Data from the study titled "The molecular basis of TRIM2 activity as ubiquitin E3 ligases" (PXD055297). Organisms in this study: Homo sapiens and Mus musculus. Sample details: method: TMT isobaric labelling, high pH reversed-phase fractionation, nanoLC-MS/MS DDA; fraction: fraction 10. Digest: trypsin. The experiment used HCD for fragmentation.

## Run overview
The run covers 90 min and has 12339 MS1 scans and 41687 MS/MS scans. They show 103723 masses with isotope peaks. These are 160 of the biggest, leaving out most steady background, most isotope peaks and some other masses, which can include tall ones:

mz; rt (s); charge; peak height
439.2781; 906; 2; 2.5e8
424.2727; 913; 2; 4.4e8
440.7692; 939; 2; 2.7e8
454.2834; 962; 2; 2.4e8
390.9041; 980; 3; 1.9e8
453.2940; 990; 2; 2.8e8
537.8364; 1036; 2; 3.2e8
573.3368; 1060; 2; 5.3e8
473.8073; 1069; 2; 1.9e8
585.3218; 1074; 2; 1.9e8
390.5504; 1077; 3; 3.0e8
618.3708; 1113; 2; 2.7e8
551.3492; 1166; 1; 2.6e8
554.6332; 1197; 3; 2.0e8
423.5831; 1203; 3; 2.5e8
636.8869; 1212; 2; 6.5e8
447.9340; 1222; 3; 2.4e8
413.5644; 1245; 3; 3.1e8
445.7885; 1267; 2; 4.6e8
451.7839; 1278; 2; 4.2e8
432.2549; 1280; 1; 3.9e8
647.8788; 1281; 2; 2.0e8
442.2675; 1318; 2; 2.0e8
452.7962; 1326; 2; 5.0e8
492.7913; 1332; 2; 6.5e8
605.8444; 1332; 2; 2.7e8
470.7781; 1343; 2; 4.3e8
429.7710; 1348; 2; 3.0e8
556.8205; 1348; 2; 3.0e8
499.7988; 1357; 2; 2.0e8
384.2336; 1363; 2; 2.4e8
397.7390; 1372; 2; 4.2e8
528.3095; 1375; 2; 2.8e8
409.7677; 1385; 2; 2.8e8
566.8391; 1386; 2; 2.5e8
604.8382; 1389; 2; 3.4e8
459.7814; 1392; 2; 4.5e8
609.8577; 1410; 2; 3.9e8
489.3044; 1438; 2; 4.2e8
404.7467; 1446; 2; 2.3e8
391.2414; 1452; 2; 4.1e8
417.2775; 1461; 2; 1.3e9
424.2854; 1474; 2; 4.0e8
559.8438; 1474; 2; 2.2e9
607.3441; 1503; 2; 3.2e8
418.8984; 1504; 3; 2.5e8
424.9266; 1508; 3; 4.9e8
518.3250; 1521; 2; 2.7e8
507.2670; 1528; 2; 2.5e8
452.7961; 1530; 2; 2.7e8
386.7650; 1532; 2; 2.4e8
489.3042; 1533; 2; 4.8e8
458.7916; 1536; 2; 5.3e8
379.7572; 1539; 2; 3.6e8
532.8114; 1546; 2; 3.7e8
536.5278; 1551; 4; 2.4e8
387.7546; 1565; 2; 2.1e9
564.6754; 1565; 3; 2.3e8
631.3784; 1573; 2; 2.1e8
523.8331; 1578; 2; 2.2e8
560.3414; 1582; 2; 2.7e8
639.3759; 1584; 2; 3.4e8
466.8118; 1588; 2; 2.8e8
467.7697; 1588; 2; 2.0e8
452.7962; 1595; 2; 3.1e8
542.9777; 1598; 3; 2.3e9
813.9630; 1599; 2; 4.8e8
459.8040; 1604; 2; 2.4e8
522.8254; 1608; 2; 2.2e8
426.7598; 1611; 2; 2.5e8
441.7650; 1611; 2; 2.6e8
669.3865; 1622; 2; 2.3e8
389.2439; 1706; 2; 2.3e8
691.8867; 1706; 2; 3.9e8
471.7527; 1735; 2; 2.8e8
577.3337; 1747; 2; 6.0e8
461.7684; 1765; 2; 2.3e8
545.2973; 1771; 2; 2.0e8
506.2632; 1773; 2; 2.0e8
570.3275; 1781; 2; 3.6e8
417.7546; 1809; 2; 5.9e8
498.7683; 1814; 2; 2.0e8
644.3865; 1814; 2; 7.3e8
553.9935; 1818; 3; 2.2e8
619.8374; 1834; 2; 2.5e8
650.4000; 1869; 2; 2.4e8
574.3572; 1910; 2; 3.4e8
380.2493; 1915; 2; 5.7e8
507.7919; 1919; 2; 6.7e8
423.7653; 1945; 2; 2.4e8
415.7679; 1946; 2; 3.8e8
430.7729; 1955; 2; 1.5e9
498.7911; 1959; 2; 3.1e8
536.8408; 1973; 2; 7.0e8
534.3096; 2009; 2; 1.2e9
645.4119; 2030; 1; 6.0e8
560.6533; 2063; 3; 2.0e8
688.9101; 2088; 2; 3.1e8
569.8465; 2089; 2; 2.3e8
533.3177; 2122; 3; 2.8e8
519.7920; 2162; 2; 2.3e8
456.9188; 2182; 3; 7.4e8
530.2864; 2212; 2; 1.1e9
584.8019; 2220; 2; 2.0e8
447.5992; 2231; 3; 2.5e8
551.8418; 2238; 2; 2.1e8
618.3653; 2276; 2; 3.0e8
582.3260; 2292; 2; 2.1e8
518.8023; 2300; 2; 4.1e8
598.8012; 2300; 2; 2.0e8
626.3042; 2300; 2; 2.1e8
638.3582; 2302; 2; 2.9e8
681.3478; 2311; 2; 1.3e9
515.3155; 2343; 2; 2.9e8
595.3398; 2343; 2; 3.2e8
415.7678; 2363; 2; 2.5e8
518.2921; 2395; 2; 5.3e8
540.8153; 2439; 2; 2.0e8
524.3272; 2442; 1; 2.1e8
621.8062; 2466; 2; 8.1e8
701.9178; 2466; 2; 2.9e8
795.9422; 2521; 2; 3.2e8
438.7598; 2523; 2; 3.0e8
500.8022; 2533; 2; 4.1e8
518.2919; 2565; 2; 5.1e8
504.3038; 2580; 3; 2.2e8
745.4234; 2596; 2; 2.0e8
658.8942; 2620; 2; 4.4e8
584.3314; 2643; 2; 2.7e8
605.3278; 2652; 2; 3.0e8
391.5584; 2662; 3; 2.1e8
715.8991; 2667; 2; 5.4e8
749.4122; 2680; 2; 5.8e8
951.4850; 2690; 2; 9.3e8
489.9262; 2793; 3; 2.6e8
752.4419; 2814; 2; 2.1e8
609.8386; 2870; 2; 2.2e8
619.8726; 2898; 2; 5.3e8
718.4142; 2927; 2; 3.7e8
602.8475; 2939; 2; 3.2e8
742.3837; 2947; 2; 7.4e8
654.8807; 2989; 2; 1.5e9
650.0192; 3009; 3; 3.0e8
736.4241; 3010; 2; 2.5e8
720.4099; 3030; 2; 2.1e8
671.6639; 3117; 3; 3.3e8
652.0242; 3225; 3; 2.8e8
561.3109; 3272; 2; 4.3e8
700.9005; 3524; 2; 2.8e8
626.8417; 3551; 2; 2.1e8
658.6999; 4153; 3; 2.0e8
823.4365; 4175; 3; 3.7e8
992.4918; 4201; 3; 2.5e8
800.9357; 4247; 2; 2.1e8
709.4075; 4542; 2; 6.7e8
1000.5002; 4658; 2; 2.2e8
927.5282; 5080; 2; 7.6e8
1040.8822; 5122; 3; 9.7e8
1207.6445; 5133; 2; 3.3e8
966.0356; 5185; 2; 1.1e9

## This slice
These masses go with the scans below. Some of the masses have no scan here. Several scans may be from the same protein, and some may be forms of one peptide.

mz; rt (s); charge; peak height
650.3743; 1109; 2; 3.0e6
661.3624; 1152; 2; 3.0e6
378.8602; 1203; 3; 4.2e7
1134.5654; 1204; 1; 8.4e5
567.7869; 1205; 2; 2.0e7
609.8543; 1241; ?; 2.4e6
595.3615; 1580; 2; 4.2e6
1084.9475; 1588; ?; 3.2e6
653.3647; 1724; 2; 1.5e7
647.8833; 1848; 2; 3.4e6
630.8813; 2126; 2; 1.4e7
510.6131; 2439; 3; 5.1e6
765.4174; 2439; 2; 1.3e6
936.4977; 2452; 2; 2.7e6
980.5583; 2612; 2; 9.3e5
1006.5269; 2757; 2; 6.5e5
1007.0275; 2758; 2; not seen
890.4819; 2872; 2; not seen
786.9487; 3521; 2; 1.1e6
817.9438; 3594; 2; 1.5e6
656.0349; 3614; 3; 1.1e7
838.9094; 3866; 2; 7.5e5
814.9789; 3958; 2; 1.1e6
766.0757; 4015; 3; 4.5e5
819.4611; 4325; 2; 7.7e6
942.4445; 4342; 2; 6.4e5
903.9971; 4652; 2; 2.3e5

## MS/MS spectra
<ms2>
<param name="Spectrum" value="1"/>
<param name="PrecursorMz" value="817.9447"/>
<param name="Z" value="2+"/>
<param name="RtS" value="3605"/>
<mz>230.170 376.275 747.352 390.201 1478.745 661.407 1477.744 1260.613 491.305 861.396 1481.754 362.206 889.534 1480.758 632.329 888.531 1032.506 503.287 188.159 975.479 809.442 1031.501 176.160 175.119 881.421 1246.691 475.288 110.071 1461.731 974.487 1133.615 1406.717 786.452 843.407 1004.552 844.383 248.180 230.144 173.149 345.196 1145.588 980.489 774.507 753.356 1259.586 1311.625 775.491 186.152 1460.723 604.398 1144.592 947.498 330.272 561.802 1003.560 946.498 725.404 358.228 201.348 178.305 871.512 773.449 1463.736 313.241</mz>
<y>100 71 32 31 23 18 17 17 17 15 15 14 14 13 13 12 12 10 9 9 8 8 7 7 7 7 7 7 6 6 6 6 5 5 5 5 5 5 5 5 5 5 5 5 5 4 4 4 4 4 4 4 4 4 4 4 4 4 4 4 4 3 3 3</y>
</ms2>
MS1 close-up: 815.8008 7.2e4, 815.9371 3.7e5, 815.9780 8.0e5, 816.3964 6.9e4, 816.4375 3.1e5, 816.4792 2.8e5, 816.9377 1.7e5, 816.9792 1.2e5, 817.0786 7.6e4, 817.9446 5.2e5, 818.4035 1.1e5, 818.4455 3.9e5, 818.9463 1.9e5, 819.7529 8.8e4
Peak assignments: 230.17 [intact tag], 362.21 [a1+], 376.28 [y1+], 390.20 [b1+], 475.29 [a2+], 491.31 [y2+], 503.29 [b2+], 604.40 [y3+], 632.33 [b3+], 661.41 [y4+], 747.35 [b4+], 774.51 [y5+], 809.44 [precursor-NH3++], 844.38 [b5-NH3+], 861.40 [b5+], 871.51 [y6-NH3+], 888.53 [y6+], 974.49 [b6+], 1003.56 [y7+], 1031.50 [b7+], 1144.59 [b8+], 1145.59 [b8+ isotope]
Suggested sequence: (tmt)-C(cam)LEDNLGIDK(tmt)
Confidence: firm, 99%

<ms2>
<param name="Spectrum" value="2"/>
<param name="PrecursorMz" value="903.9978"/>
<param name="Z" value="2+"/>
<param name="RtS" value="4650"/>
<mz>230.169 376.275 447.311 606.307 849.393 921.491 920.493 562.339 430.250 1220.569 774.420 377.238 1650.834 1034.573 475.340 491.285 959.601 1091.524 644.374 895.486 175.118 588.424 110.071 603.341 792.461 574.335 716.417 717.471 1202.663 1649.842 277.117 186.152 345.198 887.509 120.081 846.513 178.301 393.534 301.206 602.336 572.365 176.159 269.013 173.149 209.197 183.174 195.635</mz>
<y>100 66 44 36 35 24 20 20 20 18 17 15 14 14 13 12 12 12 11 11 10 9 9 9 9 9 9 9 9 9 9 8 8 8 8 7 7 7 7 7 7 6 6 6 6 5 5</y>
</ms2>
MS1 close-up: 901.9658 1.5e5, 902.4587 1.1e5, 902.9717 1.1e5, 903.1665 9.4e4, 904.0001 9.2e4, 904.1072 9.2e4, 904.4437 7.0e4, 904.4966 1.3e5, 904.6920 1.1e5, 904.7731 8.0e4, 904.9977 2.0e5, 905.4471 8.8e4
Peak assignments: nothing assigned
Suggested sequence: no peptide assigned

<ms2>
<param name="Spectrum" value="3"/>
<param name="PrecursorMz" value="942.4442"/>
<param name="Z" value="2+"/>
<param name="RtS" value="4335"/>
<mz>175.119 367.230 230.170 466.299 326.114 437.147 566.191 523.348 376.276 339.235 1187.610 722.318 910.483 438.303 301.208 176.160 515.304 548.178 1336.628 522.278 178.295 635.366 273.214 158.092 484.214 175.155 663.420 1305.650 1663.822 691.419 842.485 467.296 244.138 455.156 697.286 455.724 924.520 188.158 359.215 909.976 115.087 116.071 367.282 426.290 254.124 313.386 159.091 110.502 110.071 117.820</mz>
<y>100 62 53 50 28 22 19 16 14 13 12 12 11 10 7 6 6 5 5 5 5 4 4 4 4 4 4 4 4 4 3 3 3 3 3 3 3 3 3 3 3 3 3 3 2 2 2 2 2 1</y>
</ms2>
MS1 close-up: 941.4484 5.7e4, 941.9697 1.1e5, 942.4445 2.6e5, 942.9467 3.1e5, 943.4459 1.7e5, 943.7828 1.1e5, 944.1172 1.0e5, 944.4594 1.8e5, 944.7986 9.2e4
Peak assignments: 110.07 [imm. H], 158.09 [y1-NH3+], 175.12 [y1+], 230.17 [intact tag], 326.11 [y2+], 339.24 [a1+], 367.23 [b1+], 437.15 [y3-H2O+], 438.30 [a2+], 455.16 [y3+], 466.30 [b2+], 566.19 [y4-H2O+], 663.42 [a5+], 691.42 [b5+], 697.29 [y5+], 1187.61 [b9+]
Suggested sequence: (tmt)-HVPGASFFDIEEC(triox)R
Confidence: good, 90%

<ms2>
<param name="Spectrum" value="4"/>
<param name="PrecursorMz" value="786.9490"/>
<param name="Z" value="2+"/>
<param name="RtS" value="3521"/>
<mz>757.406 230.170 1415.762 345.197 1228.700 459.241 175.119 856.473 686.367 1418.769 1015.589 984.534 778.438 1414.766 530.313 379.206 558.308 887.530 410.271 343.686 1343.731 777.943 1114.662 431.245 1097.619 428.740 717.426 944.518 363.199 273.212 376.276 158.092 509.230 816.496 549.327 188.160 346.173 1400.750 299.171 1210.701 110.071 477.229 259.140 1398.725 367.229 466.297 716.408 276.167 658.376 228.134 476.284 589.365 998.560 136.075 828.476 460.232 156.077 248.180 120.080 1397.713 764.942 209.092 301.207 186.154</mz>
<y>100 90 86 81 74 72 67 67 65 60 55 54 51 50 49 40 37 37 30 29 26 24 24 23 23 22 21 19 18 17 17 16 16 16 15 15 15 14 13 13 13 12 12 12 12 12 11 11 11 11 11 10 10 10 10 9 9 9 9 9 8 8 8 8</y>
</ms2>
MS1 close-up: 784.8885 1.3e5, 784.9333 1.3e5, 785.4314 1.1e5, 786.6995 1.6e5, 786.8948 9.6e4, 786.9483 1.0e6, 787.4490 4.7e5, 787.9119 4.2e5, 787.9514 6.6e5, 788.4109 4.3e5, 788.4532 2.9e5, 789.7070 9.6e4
Peak assignments: 158.09 [y1-NH3+], 175.12 [y1+], 228.13 [int VQ], 230.17 [intact tag], 259.14 [y2-NH3+], 276.17 [y2+], 299.17 [int VQA], 345.20 [b1+], 346.17 [y3-NH3+], 363.20 [y3+], 431.25 [a2+], 459.24 [b2+], 476.28 [y4+], 530.31 [a3+], 558.31 [b3+], 589.37 [y5+], 658.38 [a4+], 686.37 [b4+], 717.43 [y6+], 757.41 [b5+], 777.94 [precursor-H2O++], 778.44 [precursor-NH3++], 816.50 [y7+], 828.48 [a6+], 856.47 [b6+], 887.53 [y8+], 984.53 [b7+], 998.56 [y9-NH3+], 1015.59 [y9+], 1097.62 [b8+], 1114.66 [y10+], 1210.70 [b9+], 1228.70 [y11+]
Suggested sequence: (tmt)-DNVQAVQLLSTR
Confidence: firm, 99%

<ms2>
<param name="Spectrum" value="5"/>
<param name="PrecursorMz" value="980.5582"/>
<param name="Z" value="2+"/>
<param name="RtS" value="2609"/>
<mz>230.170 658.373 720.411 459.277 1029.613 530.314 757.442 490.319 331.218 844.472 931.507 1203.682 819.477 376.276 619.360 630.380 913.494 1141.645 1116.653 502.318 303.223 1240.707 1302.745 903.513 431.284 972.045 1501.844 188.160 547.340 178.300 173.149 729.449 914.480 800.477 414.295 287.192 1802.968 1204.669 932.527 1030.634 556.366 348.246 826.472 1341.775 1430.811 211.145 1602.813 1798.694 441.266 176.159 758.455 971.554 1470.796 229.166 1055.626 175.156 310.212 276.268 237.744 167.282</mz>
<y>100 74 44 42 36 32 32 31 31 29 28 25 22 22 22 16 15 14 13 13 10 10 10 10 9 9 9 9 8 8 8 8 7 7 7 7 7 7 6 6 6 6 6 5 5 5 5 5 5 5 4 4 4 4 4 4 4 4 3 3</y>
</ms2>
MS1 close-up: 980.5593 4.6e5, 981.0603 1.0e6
Peak assignments: 211.15 [int PI], 230.17 [intact tag], 303.22 [a1+], 310.21 [int PIV], 331.22 [b1+], 376.28 [y1+], 431.28 [a2+], 441.27 [b2-H2O+], 459.28 [b2+], 490.32 [y2+], 502.32 [a3+], 530.31 [b3+], 619.36 [y3+], 630.38 [a4+], 658.37 [b4+], 720.41 [y4+], 729.45 [a5+], 757.44 [b5+], 819.48 [y5+], 826.47 [b6-H2O+], 844.47 [b6+], 903.51 [a7+], 913.49 [b7-H2O+], 914.48 [b7-NH3+], 931.51 [b7+], 971.55 [precursor-H2O++], 972.05 [precursor-NH3++], 1029.61 [y7+], 1116.65 [y8+], 1141.65 [b9+], 1203.68 [y9+], 1240.71 [b10+], 1302.75 [y10+], 1430.81 [y11+], 1470.80 [b12+], 1501.84 [y12+]
Suggested sequence: (tmt)-TQAQVSSPIVTENK(tmt)
Confidence: firm, 99%

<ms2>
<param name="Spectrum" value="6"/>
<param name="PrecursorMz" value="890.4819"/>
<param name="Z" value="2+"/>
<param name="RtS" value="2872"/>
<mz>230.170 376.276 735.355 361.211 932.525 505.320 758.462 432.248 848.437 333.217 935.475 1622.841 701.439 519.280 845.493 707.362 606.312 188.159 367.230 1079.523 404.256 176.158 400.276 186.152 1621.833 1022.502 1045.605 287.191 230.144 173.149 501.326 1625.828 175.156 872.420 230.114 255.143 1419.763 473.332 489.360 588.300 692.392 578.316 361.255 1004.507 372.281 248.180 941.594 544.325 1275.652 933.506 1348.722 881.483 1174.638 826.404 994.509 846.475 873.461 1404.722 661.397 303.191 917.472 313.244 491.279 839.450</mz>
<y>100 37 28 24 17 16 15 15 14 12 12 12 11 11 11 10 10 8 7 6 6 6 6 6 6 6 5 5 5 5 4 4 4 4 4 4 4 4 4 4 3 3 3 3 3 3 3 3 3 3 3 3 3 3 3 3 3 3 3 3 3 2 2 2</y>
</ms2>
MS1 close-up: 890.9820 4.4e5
Peak assignments: 230.17 [intact tag], 333.22 [a1+], 361.21 [b1+], 376.28 [y1+], 404.26 [a2+], 432.25 [b2+], 491.28 [a3+], 505.32 [y2+], 519.28 [b3+], 578.32 [a4+], 588.30 [b4-H2O+], 606.31 [b4+], 701.44 [y4+], 707.36 [a5+], 735.36 [b5+], 758.46 [y5+], 845.49 [y6+], 848.44 [b6+], 881.48 [precursor-H2O++], 932.53 [y7+], 935.48 [b7+], 994.51 [a8+], 1022.50 [b8+], 1045.61 [y8+], 1079.52 [b9+], 1275.65 [b11+], 1348.72 [y11+], 1419.76 [y12+]
Suggested sequence: (tmt)-MASSELSSGPVEK(tmt)
Confidence: firm, 99%

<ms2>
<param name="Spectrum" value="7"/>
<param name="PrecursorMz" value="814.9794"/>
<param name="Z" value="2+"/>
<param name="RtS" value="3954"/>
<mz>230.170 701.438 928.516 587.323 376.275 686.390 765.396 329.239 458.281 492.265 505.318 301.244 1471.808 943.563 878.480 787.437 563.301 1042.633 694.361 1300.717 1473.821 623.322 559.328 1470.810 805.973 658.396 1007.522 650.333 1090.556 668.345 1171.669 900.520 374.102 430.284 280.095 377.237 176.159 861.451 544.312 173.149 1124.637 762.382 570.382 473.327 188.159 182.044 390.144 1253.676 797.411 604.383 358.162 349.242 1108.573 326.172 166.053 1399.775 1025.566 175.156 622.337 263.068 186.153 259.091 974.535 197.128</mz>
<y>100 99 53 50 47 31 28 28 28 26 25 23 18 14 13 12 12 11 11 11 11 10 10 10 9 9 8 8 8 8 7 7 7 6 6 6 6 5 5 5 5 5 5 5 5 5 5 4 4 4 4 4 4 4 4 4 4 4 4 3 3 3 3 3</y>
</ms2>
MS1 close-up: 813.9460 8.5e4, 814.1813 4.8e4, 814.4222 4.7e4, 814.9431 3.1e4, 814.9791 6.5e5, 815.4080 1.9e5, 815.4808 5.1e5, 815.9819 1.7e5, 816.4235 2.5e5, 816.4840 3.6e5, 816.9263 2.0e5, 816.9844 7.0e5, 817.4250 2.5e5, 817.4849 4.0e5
Peak assignments: 197.13 [int PV], 230.17 [intact tag], 259.09 [int EE], 301.24 [a1+], 326.17 [int PVE], 329.24 [b1+], 358.16 [int EEV], 376.28 [y1+], 430.28 [a2+], 458.28 [b2+], 505.32 [y2+], 559.33 [a3+], 587.32 [b3+], 604.38 [y3+], 658.40 [a4+], 686.39 [b4+], 701.44 [y4+], 805.97 [precursor-H2O++], 900.52 [a6+], 928.52 [b6+], 943.56 [y6+], 1025.57 [b7+], 1042.63 [y7+], 1124.64 [b8+], 1171.67 [y8+], 1253.68 [b9+], 1300.72 [y9+]
Suggested sequence: (tmt)-VEEVELPVEK(tmt)
Confidence: firm, 99%

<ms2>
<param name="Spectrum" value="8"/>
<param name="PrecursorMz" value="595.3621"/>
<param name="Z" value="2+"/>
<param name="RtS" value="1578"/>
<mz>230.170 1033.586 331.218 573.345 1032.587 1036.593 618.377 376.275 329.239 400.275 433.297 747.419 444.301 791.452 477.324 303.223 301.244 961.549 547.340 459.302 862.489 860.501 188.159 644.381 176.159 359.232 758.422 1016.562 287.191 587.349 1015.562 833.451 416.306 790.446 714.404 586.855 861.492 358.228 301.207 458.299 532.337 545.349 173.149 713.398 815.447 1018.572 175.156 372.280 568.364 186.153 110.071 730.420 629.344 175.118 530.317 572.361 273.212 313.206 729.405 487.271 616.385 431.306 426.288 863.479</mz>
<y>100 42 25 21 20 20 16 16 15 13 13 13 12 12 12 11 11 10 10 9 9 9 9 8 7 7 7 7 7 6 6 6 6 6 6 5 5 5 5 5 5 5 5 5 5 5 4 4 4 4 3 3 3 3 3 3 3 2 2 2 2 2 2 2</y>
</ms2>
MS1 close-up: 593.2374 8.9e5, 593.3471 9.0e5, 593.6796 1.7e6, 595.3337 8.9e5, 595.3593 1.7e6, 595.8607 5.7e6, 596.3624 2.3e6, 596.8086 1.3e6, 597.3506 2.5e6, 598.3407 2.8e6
Peak assignments: 230.17 [intact tag], 301.24 [a1+], 329.24 [b1+], 372.28 [a2+], 376.28 [y1+], 400.28 [b2+], 477.32 [y2+], 586.86 [precursor-NH3++], 713.40 [b5+], 790.45 [y5+], 861.49 [y6+]
Suggested sequence: (tmt)-VAPTDTK(tmt)
Confidence: tentative, 55%
Could also be: (tmt)-VALEDGK(tmt) - speculative, 30%

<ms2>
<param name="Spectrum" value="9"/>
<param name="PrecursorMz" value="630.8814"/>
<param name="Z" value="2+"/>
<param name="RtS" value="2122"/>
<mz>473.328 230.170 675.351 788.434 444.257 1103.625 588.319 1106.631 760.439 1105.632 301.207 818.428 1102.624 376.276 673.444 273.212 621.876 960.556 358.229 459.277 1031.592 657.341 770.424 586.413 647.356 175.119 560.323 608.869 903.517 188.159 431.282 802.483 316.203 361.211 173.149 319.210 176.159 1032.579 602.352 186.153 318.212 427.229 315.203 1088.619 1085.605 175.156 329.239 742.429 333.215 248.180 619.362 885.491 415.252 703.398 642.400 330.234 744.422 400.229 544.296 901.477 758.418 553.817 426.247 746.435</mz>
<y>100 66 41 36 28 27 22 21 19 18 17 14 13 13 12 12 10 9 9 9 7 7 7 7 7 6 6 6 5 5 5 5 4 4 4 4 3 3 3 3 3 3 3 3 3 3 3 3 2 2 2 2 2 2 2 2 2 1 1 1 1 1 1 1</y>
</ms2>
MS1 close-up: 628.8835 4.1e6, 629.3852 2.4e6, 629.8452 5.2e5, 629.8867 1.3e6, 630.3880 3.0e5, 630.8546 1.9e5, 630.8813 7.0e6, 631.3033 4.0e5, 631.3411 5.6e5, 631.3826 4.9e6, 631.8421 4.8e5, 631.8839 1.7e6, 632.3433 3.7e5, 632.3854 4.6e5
Peak assignments: 230.17 [intact tag], 273.21 [a1+], 301.21 [b1+], 330.23 [a2+], 358.23 [b2+], 376.28 [y1+], 431.28 [a3+], 459.28 [b3+], 473.33 [y2+], 560.32 [a4+], 586.41 [y3+], 588.32 [b4+], 621.88 [precursor-H2O++], 647.36 [a5+], 657.34 [b5-H2O+], 673.44 [y4+], 675.35 [b5+], 760.44 [a6+], 770.42 [b6-H2O+], 788.43 [b6+], 802.48 [y5+], 885.49 [b7+], 960.56 [y7+]
Suggested sequence: (tmt)-AGTESLPK(tmt)
Confidence: firm, 99%

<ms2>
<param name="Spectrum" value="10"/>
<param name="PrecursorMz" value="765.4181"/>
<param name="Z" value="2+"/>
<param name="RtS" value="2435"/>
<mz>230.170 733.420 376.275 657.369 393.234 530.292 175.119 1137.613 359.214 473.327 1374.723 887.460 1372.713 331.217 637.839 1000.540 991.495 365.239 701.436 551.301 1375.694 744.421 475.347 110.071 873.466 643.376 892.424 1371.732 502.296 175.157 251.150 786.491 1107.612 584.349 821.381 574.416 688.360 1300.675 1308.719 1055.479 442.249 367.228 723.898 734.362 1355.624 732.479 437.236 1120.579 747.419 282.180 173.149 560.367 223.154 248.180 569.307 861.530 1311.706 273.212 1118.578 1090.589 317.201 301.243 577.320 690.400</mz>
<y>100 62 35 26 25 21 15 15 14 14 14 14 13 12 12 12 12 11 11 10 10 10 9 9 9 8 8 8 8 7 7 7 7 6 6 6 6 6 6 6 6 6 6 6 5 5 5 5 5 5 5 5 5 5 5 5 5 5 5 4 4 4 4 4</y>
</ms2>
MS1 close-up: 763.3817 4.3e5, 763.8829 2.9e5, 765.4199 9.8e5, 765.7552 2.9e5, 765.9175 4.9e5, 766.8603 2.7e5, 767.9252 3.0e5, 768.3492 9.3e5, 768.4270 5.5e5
Peak assignments: 110.07 [imm. H], 175.12 [y1+], 230.17 [intact tag], 282.18 [int PAL], 365.24 [a1+], 393.23 [b1+], 437.24 [b5++], 502.30 [a2+], 530.29 [b2+], 569.31 [y10++], 643.38 [b3+], 657.37 [y6+], 744.42 [b4+], 873.47 [b5+], 887.46 [y8+], 1000.54 [y9+], 1120.58 [y10-NH3+], 1137.61 [y10+]
Suggested sequence: (tmt)-YHLTEPALSNR
Confidence: firm, 98%

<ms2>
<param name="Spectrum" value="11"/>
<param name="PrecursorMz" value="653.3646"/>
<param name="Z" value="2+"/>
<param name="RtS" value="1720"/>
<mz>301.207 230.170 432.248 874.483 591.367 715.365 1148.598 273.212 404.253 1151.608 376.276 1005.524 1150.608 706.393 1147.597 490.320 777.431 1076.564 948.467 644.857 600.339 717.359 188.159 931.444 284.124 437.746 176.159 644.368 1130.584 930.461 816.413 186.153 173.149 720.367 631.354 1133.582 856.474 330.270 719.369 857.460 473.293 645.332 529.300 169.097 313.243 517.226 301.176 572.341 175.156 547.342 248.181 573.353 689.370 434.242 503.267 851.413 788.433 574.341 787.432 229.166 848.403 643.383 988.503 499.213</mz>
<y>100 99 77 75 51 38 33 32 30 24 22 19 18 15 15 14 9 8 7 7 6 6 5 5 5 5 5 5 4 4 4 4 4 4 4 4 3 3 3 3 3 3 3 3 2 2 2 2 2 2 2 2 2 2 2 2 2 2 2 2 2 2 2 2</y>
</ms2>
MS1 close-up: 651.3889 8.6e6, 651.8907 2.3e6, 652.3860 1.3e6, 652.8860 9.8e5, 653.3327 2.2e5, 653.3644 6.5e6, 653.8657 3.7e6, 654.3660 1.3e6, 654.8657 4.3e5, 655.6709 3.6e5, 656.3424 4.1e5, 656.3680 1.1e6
Peak assignments: 169.10 [int PA], 230.17 [intact tag], 273.21 [a1+], 284.12 [int PAD], 301.21 [b1+], 376.28 [y1+], 404.25 [a2+], 432.25 [b2+], 437.75 [y6++], 473.29 [y2-NH3+], 490.32 [y2+], 499.21 [int PADTN], 503.27 [y7++], 529.30 [b3+], 572.34 [a4+], 573.35 [y3-H2O+], 574.34 [y3-NH3+], 591.37 [y3+], 600.34 [b4+], 644.86 [precursor-NH3++], 689.37 [y4-NH3+], 706.39 [y4+], 715.37 [b5+], 777.43 [y5+], 816.41 [b6+], 856.47 [y6-H2O+], 857.46 [y6-NH3+], 874.48 [y6+], 930.46 [b7+], 988.50 [y7-NH3+], 1005.52 [y7+]
Suggested sequence: (tmt)-AMPADTNK(tmt)
Confidence: firm, 99%

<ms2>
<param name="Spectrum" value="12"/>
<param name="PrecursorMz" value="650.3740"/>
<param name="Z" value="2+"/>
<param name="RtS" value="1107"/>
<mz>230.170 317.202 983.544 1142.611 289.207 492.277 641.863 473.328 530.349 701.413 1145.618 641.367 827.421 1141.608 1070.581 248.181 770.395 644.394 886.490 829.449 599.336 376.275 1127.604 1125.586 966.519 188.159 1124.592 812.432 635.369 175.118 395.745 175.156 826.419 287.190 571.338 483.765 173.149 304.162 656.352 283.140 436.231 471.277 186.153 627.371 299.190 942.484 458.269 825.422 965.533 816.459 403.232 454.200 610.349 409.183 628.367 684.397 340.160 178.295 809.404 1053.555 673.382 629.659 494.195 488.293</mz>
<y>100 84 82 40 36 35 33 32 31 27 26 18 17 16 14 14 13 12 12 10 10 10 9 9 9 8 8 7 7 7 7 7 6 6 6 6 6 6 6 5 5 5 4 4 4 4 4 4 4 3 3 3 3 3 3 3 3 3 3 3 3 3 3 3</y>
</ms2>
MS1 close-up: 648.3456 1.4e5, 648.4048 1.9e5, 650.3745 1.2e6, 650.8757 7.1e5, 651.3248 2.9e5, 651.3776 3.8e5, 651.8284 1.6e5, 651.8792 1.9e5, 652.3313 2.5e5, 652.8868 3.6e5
Peak assignments: 230.17 [intact tag], 283.14 [int PGQ], 289.21 [a1+], 317.20 [b1+], 340.16 [int PGQG], 376.28 [y1+], 471.28 [b3+], 473.33 [y2+], 483.77 [y8-NH3++], 492.28 [y8++], 530.35 [y3+], 571.34 [a4+], 599.34 [b4+], 627.37 [y4-NH3+], 641.37 [precursor-H2O++], 641.86 [precursor-NH3++], 644.39 [y4+], 656.35 [b5+], 701.41 [y5+], 770.40 [b6+], 809.40 [b7-H2O+], 827.42 [b7+], 886.49 [y7+], 966.52 [y8-NH3+], 983.54 [y8+]
Suggested sequence: (tmt)-SPGQGNGPK(tmt)
Confidence: firm, 99%

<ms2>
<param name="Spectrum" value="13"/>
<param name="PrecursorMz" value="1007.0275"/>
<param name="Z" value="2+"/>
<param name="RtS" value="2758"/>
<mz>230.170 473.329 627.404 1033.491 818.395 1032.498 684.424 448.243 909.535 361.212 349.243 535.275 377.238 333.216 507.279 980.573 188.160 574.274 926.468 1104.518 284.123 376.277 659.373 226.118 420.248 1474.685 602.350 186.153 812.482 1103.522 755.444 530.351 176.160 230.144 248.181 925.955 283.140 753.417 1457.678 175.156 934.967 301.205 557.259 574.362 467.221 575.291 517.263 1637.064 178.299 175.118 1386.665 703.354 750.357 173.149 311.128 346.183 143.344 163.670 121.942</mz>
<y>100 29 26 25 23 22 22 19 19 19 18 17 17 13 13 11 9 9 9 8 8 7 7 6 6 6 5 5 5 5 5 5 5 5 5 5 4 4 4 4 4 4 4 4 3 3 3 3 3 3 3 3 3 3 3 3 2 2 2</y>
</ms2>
Peak assignments: 226.12 [int APG], 230.17 [intact tag], 283.14 [int PGAG], 284.12 [int PAD], 333.22 [a1+], 361.21 [b1+], 376.28 [y1+], 420.25 [a2+], 448.24 [b2+], 473.33 [y2+], 507.28 [a3+], 517.26 [b3-H2O+], 530.35 [y3+], 535.28 [b3+], 627.40 [y4+], 684.42 [y5+], 812.48 [y7+], 818.40 [b6+], 909.54 [y8+], 980.57 [y9+], 1032.50 [b8+], 1103.52 [b9+], 1104.52 [b9+ isotope]
Suggested sequence: (tmt)-MSSPADVDAPGAGPGPK(tmt) picked at isotope +1
Confidence: firm, 99%

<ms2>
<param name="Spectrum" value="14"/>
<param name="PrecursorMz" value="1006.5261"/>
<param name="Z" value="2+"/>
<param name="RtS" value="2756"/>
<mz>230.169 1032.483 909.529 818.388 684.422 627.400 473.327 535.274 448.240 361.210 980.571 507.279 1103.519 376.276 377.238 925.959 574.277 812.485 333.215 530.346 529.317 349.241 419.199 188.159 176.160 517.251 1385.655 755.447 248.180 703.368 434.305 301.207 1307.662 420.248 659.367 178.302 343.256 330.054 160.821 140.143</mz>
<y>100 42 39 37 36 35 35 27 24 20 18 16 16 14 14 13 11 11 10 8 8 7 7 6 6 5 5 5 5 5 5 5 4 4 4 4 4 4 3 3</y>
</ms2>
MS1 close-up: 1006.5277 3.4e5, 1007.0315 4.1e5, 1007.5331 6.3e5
Peak assignments: 230.17 [intact tag], 333.22 [a1+], 361.21 [b1+], 376.28 [y1+], 420.25 [a2+], 448.24 [b2+], 473.33 [y2+], 507.28 [a3+], 530.35 [y3+], 535.27 [b3+], 627.40 [y4+], 684.42 [y5+], 703.37 [b5+], 812.49 [y7+], 818.39 [b6+], 909.53 [y8+], 980.57 [y9+], 1032.48 [b8+], 1103.52 [b9+], 1385.66 [b13+]
Suggested sequence: (tmt)-MSSPADVDAPGAGPGPK(tmt)
Confidence: firm, 99%

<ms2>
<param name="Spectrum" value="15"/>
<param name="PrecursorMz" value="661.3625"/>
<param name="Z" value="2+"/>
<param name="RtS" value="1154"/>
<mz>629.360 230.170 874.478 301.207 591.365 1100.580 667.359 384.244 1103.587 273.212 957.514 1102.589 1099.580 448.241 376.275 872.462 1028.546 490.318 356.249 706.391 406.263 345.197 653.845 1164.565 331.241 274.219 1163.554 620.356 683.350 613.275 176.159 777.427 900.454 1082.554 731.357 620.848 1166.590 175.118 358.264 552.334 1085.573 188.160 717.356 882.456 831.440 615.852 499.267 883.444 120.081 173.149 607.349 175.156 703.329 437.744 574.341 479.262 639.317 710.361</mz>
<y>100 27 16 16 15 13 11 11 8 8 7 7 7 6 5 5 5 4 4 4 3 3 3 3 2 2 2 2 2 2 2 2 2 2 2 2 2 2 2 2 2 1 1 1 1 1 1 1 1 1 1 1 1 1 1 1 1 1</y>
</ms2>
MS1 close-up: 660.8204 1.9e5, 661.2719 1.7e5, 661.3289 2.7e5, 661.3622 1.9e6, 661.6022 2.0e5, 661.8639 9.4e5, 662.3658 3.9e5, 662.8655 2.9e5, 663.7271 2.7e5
Compared with scan 11, the neutral mass is about 16.00 Da heavier. Shared peaks include scan 11's b1+, y1+, y2+, y3+, y4+, y5+, y6+ and y6++. Shifted by that mass: that scan's b2+ to 448.24, b5+ to 731.36.
Peak assignments: 230.17 [intact tag], 273.21 [a1+], 301.21 [b1+], 358.26 [y1-H2O+], 376.28 [y1+], 384.24 [b2-CH4SO+], 437.74 [y6++], 448.24 [b2+], 490.32 [y2+], 552.33 [b4-CH4SO+], 574.34 [y3-NH3+], 591.37 [y3+], 629.36 [precursor-CH4SO++], 667.36 [b5-CH4SO+], 706.39 [y4+], 731.36 [b5+], 777.43 [y5+], 874.48 [y6+], 957.51 [y7-CH4SO+]
Suggested sequence: (tmt)-AM(ox)PADTNK(tmt)
Confidence: firm, 99%

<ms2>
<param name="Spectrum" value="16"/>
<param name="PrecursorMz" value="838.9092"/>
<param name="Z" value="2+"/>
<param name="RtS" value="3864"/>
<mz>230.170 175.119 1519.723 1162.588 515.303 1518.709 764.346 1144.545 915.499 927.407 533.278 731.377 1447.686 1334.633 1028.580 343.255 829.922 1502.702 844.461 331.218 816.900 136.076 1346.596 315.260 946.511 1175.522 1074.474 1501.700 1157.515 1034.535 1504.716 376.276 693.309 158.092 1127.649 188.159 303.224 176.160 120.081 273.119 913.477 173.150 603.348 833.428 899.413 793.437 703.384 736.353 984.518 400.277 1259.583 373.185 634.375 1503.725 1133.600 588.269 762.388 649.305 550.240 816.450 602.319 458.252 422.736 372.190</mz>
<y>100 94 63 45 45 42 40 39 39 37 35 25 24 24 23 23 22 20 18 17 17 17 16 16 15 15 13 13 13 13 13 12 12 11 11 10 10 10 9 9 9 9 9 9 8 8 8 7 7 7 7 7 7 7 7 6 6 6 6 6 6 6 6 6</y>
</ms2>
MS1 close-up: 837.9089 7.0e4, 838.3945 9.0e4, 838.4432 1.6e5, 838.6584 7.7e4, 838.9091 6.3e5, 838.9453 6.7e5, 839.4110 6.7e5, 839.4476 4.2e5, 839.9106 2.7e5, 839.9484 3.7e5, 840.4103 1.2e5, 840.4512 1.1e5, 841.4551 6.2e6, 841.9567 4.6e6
Peak assignments: 120.08 [imm. F], 136.08 [imm. Y], 158.09 [y1-NH3+], 175.12 [y1+], 230.17 [intact tag], 273.12 [y2-NH3+], 303.22 [a1+], 331.22 [b1+], 372.19 [y3-NH3+], 533.28 [b3+], 603.35 [y5+], 693.31 [b4+], 736.35 [a5+], 764.35 [b5+], 899.41 [a6+], 913.48 [y7+], 927.41 [b6+], 984.52 [y8+], 1074.47 [b7+], 1144.55 [y9+], 1157.52 [b8-H2O+], 1175.52 [b8+], 1259.58 [y10+], 1346.60 [y11+], 1502.70 [b11+]
Suggested sequence: (tmt)-TSDC(cam)AYFTLVDR
Confidence: firm, 99%

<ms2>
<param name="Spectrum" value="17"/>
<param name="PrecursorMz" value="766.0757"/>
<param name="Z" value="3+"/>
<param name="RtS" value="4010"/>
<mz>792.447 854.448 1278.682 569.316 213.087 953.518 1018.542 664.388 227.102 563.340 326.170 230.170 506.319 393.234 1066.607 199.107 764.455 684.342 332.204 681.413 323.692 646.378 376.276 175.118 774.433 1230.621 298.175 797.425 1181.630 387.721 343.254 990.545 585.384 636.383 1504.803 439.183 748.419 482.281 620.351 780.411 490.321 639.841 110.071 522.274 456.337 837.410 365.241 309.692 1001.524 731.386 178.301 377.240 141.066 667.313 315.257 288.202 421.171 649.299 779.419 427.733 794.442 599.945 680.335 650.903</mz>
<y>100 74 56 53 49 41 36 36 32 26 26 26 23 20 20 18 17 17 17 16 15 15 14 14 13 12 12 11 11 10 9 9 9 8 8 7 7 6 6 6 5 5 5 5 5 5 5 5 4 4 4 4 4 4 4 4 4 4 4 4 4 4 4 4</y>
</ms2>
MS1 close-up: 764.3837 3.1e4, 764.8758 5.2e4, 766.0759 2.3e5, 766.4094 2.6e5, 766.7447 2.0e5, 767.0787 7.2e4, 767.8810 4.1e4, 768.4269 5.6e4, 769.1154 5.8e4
Peak assignments: 110.07 [imm. H], 175.12 [y1+], 199.11 [int PE-CO], 213.09 [int PD], 227.10 [int PE], 230.17 [intact tag], 288.20 [y2+], 326.17 [int PDI], 365.24 [a1+], 393.23 [b1+], 427.73 [y8++], 439.18 [int PEPD], 482.28 [y4+], 506.32 [b2+], 563.34 [b3+], 569.32 [y5+], 639.84 [y12++], 646.38 [b4-H2O+], 664.39 [b4+], 667.31 [y6-NH3+], 684.34 [y6+], 764.46 [a5+], 774.43 [b5-H2O+], 779.42 [y7-H2O+], 792.45 [b5+], 797.43 [y7+], 854.45 [y8+], 953.52 [y9+], 990.55 [a7+], 1001.52 [b7-NH3+], 1018.54 [b7+], 1066.61 [y10+], 1181.63 [y11+], 1230.62 [b9+], 1278.68 [y12+]
Suggested sequence: (tmt)-YLGTQPEPDIVGLDSGHIR
Confidence: firm, 99%

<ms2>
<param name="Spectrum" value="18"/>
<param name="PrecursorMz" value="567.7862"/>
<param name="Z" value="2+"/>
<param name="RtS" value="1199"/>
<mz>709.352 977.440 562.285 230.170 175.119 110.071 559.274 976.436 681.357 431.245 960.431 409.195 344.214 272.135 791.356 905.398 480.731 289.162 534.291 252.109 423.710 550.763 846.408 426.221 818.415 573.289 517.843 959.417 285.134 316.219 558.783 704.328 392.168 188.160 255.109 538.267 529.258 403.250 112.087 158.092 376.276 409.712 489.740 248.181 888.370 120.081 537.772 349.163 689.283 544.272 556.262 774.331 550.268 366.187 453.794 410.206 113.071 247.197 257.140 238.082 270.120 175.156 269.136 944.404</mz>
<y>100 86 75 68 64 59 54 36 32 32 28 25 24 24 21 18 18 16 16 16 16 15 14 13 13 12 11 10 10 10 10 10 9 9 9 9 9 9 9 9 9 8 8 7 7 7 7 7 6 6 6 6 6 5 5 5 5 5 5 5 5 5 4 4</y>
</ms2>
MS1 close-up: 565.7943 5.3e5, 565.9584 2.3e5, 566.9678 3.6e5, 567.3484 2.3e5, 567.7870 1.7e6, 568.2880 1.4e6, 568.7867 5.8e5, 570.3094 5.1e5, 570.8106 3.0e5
Peak assignments: 110.07 [imm. H], 112.09 [imm. R-NH3], 120.08 [imm. F], 158.09 [y1-NH3+], 175.12 [y1+], 230.17 [intact tag], 252.11 [int HN], 257.14 [int FH-CO], 272.14 [y2-NH3+], 285.13 [int FH], 289.16 [y2+], 316.22 [a1+], 344.21 [b1+], 403.25 [a2+], 409.20 [y3-NH3+], 423.71 [b5++], 426.22 [y3+], 431.25 [b2+], 480.73 [b6++], 534.29 [a3+], 544.27 [b3-H2O+], 556.26 [y4-NH3+], 558.78 [precursor-H2O++], 559.27 [precursor-NH3++], 562.29 [b3+], 573.29 [y4+], 681.36 [a4+], 704.33 [y5+], 709.35 [b4+], 774.33 [y6-NH3+], 791.36 [y6+], 818.42 [a5+], 846.41 [b5+]
Suggested sequence: (tmt)-NSMFHNR
Confidence: firm, 99%

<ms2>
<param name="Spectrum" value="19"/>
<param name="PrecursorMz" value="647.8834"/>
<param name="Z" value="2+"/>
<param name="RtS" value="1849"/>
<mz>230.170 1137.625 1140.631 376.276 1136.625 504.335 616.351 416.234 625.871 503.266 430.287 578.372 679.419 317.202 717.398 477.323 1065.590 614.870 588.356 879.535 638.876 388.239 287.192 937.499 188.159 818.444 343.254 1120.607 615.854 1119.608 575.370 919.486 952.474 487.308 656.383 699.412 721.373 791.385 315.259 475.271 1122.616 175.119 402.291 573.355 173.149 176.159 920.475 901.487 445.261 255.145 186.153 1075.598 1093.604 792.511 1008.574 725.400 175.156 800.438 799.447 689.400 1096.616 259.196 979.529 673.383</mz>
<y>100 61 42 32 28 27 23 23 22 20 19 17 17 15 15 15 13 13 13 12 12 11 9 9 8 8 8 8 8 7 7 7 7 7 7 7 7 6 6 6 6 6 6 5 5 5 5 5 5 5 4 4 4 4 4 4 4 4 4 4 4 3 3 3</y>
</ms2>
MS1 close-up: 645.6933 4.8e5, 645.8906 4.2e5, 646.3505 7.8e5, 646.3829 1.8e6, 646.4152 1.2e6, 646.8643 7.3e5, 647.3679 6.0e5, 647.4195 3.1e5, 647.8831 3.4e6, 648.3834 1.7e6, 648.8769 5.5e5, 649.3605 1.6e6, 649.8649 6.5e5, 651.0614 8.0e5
Peak assignments: 230.17 [intact tag], 259.20 [a1+], 287.19 [b1+], 376.28 [y1+], 388.24 [a2+], 416.23 [b2+], 475.27 [a3+], 477.32 [y2+], 503.27 [b3+], 578.37 [y3+], 588.36 [a4+], 616.35 [b4+], 638.88 [precursor-H2O++], 679.42 [y4+], 689.40 [a5+], 717.40 [b5+], 800.44 [b6-H2O+], 818.44 [b6+], 879.54 [y6+], 901.49 [b7-H2O+], 919.49 [b7+], 1008.57 [y7+]
Suggested sequence: (tmt)-GESLTTTK(tmt)
Confidence: firm, 99%

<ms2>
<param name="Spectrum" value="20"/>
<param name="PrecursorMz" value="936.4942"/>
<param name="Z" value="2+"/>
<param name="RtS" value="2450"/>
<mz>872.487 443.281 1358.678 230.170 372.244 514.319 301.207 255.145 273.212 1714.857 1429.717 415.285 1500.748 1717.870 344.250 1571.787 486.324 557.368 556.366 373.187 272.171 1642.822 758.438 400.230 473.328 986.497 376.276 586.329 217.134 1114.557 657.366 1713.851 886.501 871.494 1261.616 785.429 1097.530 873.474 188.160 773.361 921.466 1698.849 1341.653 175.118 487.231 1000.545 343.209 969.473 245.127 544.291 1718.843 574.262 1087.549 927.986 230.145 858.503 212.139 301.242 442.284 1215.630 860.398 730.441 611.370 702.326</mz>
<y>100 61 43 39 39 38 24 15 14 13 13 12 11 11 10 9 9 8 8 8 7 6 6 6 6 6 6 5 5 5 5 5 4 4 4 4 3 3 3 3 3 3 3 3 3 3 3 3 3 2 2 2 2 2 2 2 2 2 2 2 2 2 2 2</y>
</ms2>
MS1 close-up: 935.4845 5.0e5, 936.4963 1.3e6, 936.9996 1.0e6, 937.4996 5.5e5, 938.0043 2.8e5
Peak assignments: 175.12 [y1+], 217.13 [int PF-CO], 230.17 [intact tag], 245.13 [int PF], 255.15 [y2-NH3+], 272.17 [y2+], 273.21 [a1+], 301.21 [b1+], 343.21 [y3+], 344.25 [a2+], 372.24 [b2+], 373.19 [int PFQ], 400.23 [y4+], 415.29 [a3+], 443.28 [b3+], 486.32 [a4+], 487.23 [int PFQN], 514.32 [b4+], 574.26 [int PFQNS], 586.33 [y6+], 611.37 [b5+], 657.37 [y7+], 730.44 [a6+], 758.44 [b6+], 785.43 [y8+], 858.50 [a7+], 886.50 [b7+], 927.99 [precursor-NH3++], 969.47 [y10-NH3+], 986.50 [y10+], 1000.55 [b8+], 1097.53 [y11-NH3+], 1114.56 [y11+], 1215.63 [b10+], 1261.62 [y12+], 1341.65 [y13-NH3+], 1358.68 [y13+], 1429.72 [y14+], 1500.75 [y15+], 1571.79 [y16+]
Suggested sequence: (tmt)-AAAAPFQNSQASVGAPR
Confidence: good, 90%

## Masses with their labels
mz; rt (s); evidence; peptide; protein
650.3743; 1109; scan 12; (tmt)-SPGQGNGPK(tmt); Nacad
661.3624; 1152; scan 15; (tmt)-AM(ox)PADTNK(tmt); Emc3
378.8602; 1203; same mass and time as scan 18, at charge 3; (tmt)-NSMFHNR; Prmt1
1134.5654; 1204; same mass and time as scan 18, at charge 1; (tmt)-NSMFHNR; Prmt1
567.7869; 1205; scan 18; (tmt)-NSMFHNR; Prmt1
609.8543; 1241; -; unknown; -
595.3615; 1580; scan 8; (tmt)-VAPTDTK(tmt) (uncertain); Nacad, if the peptide is right
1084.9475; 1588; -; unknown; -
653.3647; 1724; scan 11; (tmt)-AMPADTNK(tmt); Emc3
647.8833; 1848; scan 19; (tmt)-GESLTTTK(tmt); Ckap2
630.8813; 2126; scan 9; (tmt)-AGTESLPK(tmt); Ptcd3
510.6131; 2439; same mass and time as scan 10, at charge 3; (tmt)-YHLTEPALSNR; Smpd4
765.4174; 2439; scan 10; (tmt)-YHLTEPALSNR; Smpd4
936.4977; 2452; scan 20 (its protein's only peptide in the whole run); (tmt)-AAAAPFQNSQASVGAPR; Ep400 (rests on one peptide)
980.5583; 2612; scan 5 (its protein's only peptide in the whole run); (tmt)-TQAQVSSPIVTENK(tmt); Arhgap32 (rests on one peptide)
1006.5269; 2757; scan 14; (tmt)-MSSPADVDAPGAGPGPK(tmt); Vav2
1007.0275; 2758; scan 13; (tmt)-MSSPADVDAPGAGPGPK(tmt) picked at isotope +1; Vav2
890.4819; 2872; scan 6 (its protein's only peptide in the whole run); (tmt)-MASSELSSGPVEK(tmt); Ino80c (rests on one peptide)
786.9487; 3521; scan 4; (tmt)-DNVQAVQLLSTR; Ckap2
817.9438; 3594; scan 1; (tmt)-C(cam)LEDNLGIDK(tmt); Slc1a2
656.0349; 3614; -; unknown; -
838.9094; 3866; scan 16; (tmt)-TSDC(cam)AYFTLVDR; Smpd4
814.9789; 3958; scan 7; (tmt)-VEEVELPVEK(tmt); Prmt1 (or a close relative)
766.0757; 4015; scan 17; (tmt)-YLGTQPEPDIVGLDSGHIR; Tst
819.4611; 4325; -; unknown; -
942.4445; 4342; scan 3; (tmt)-HVPGASFFDIEEC(triox)R; Tst
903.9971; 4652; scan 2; unknown; -

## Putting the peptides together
- Scans 3 and 17: 2 peptides of Thiosulfate sulfurtransferase (Tst, P52196). These scans cover residues 52-65 and 188-206 of its 297 residues.
- Scans 4 and 19: 2 peptides of Cytoskeleton-associated protein 2 (Ckap2, Q3V1H1). These scans cover residues 120-131 and 195-202 of its 664 residues.
- Scans 7 and 18: 2 peptides of Protein arginine N-methyltransferase 1 (Prmt1, Q9JIF0). These scans cover residues 78-84 and 146-155 of its 371 residues. 1 of the peptides could also come from a close relative.
- Scans 10 and 16: 2 peptides of Sphingomyelin phosphodiesterase 4 (Smpd4, Q6ZPR5). These scans cover residues 179-190 and 735-745 of its 823 residues.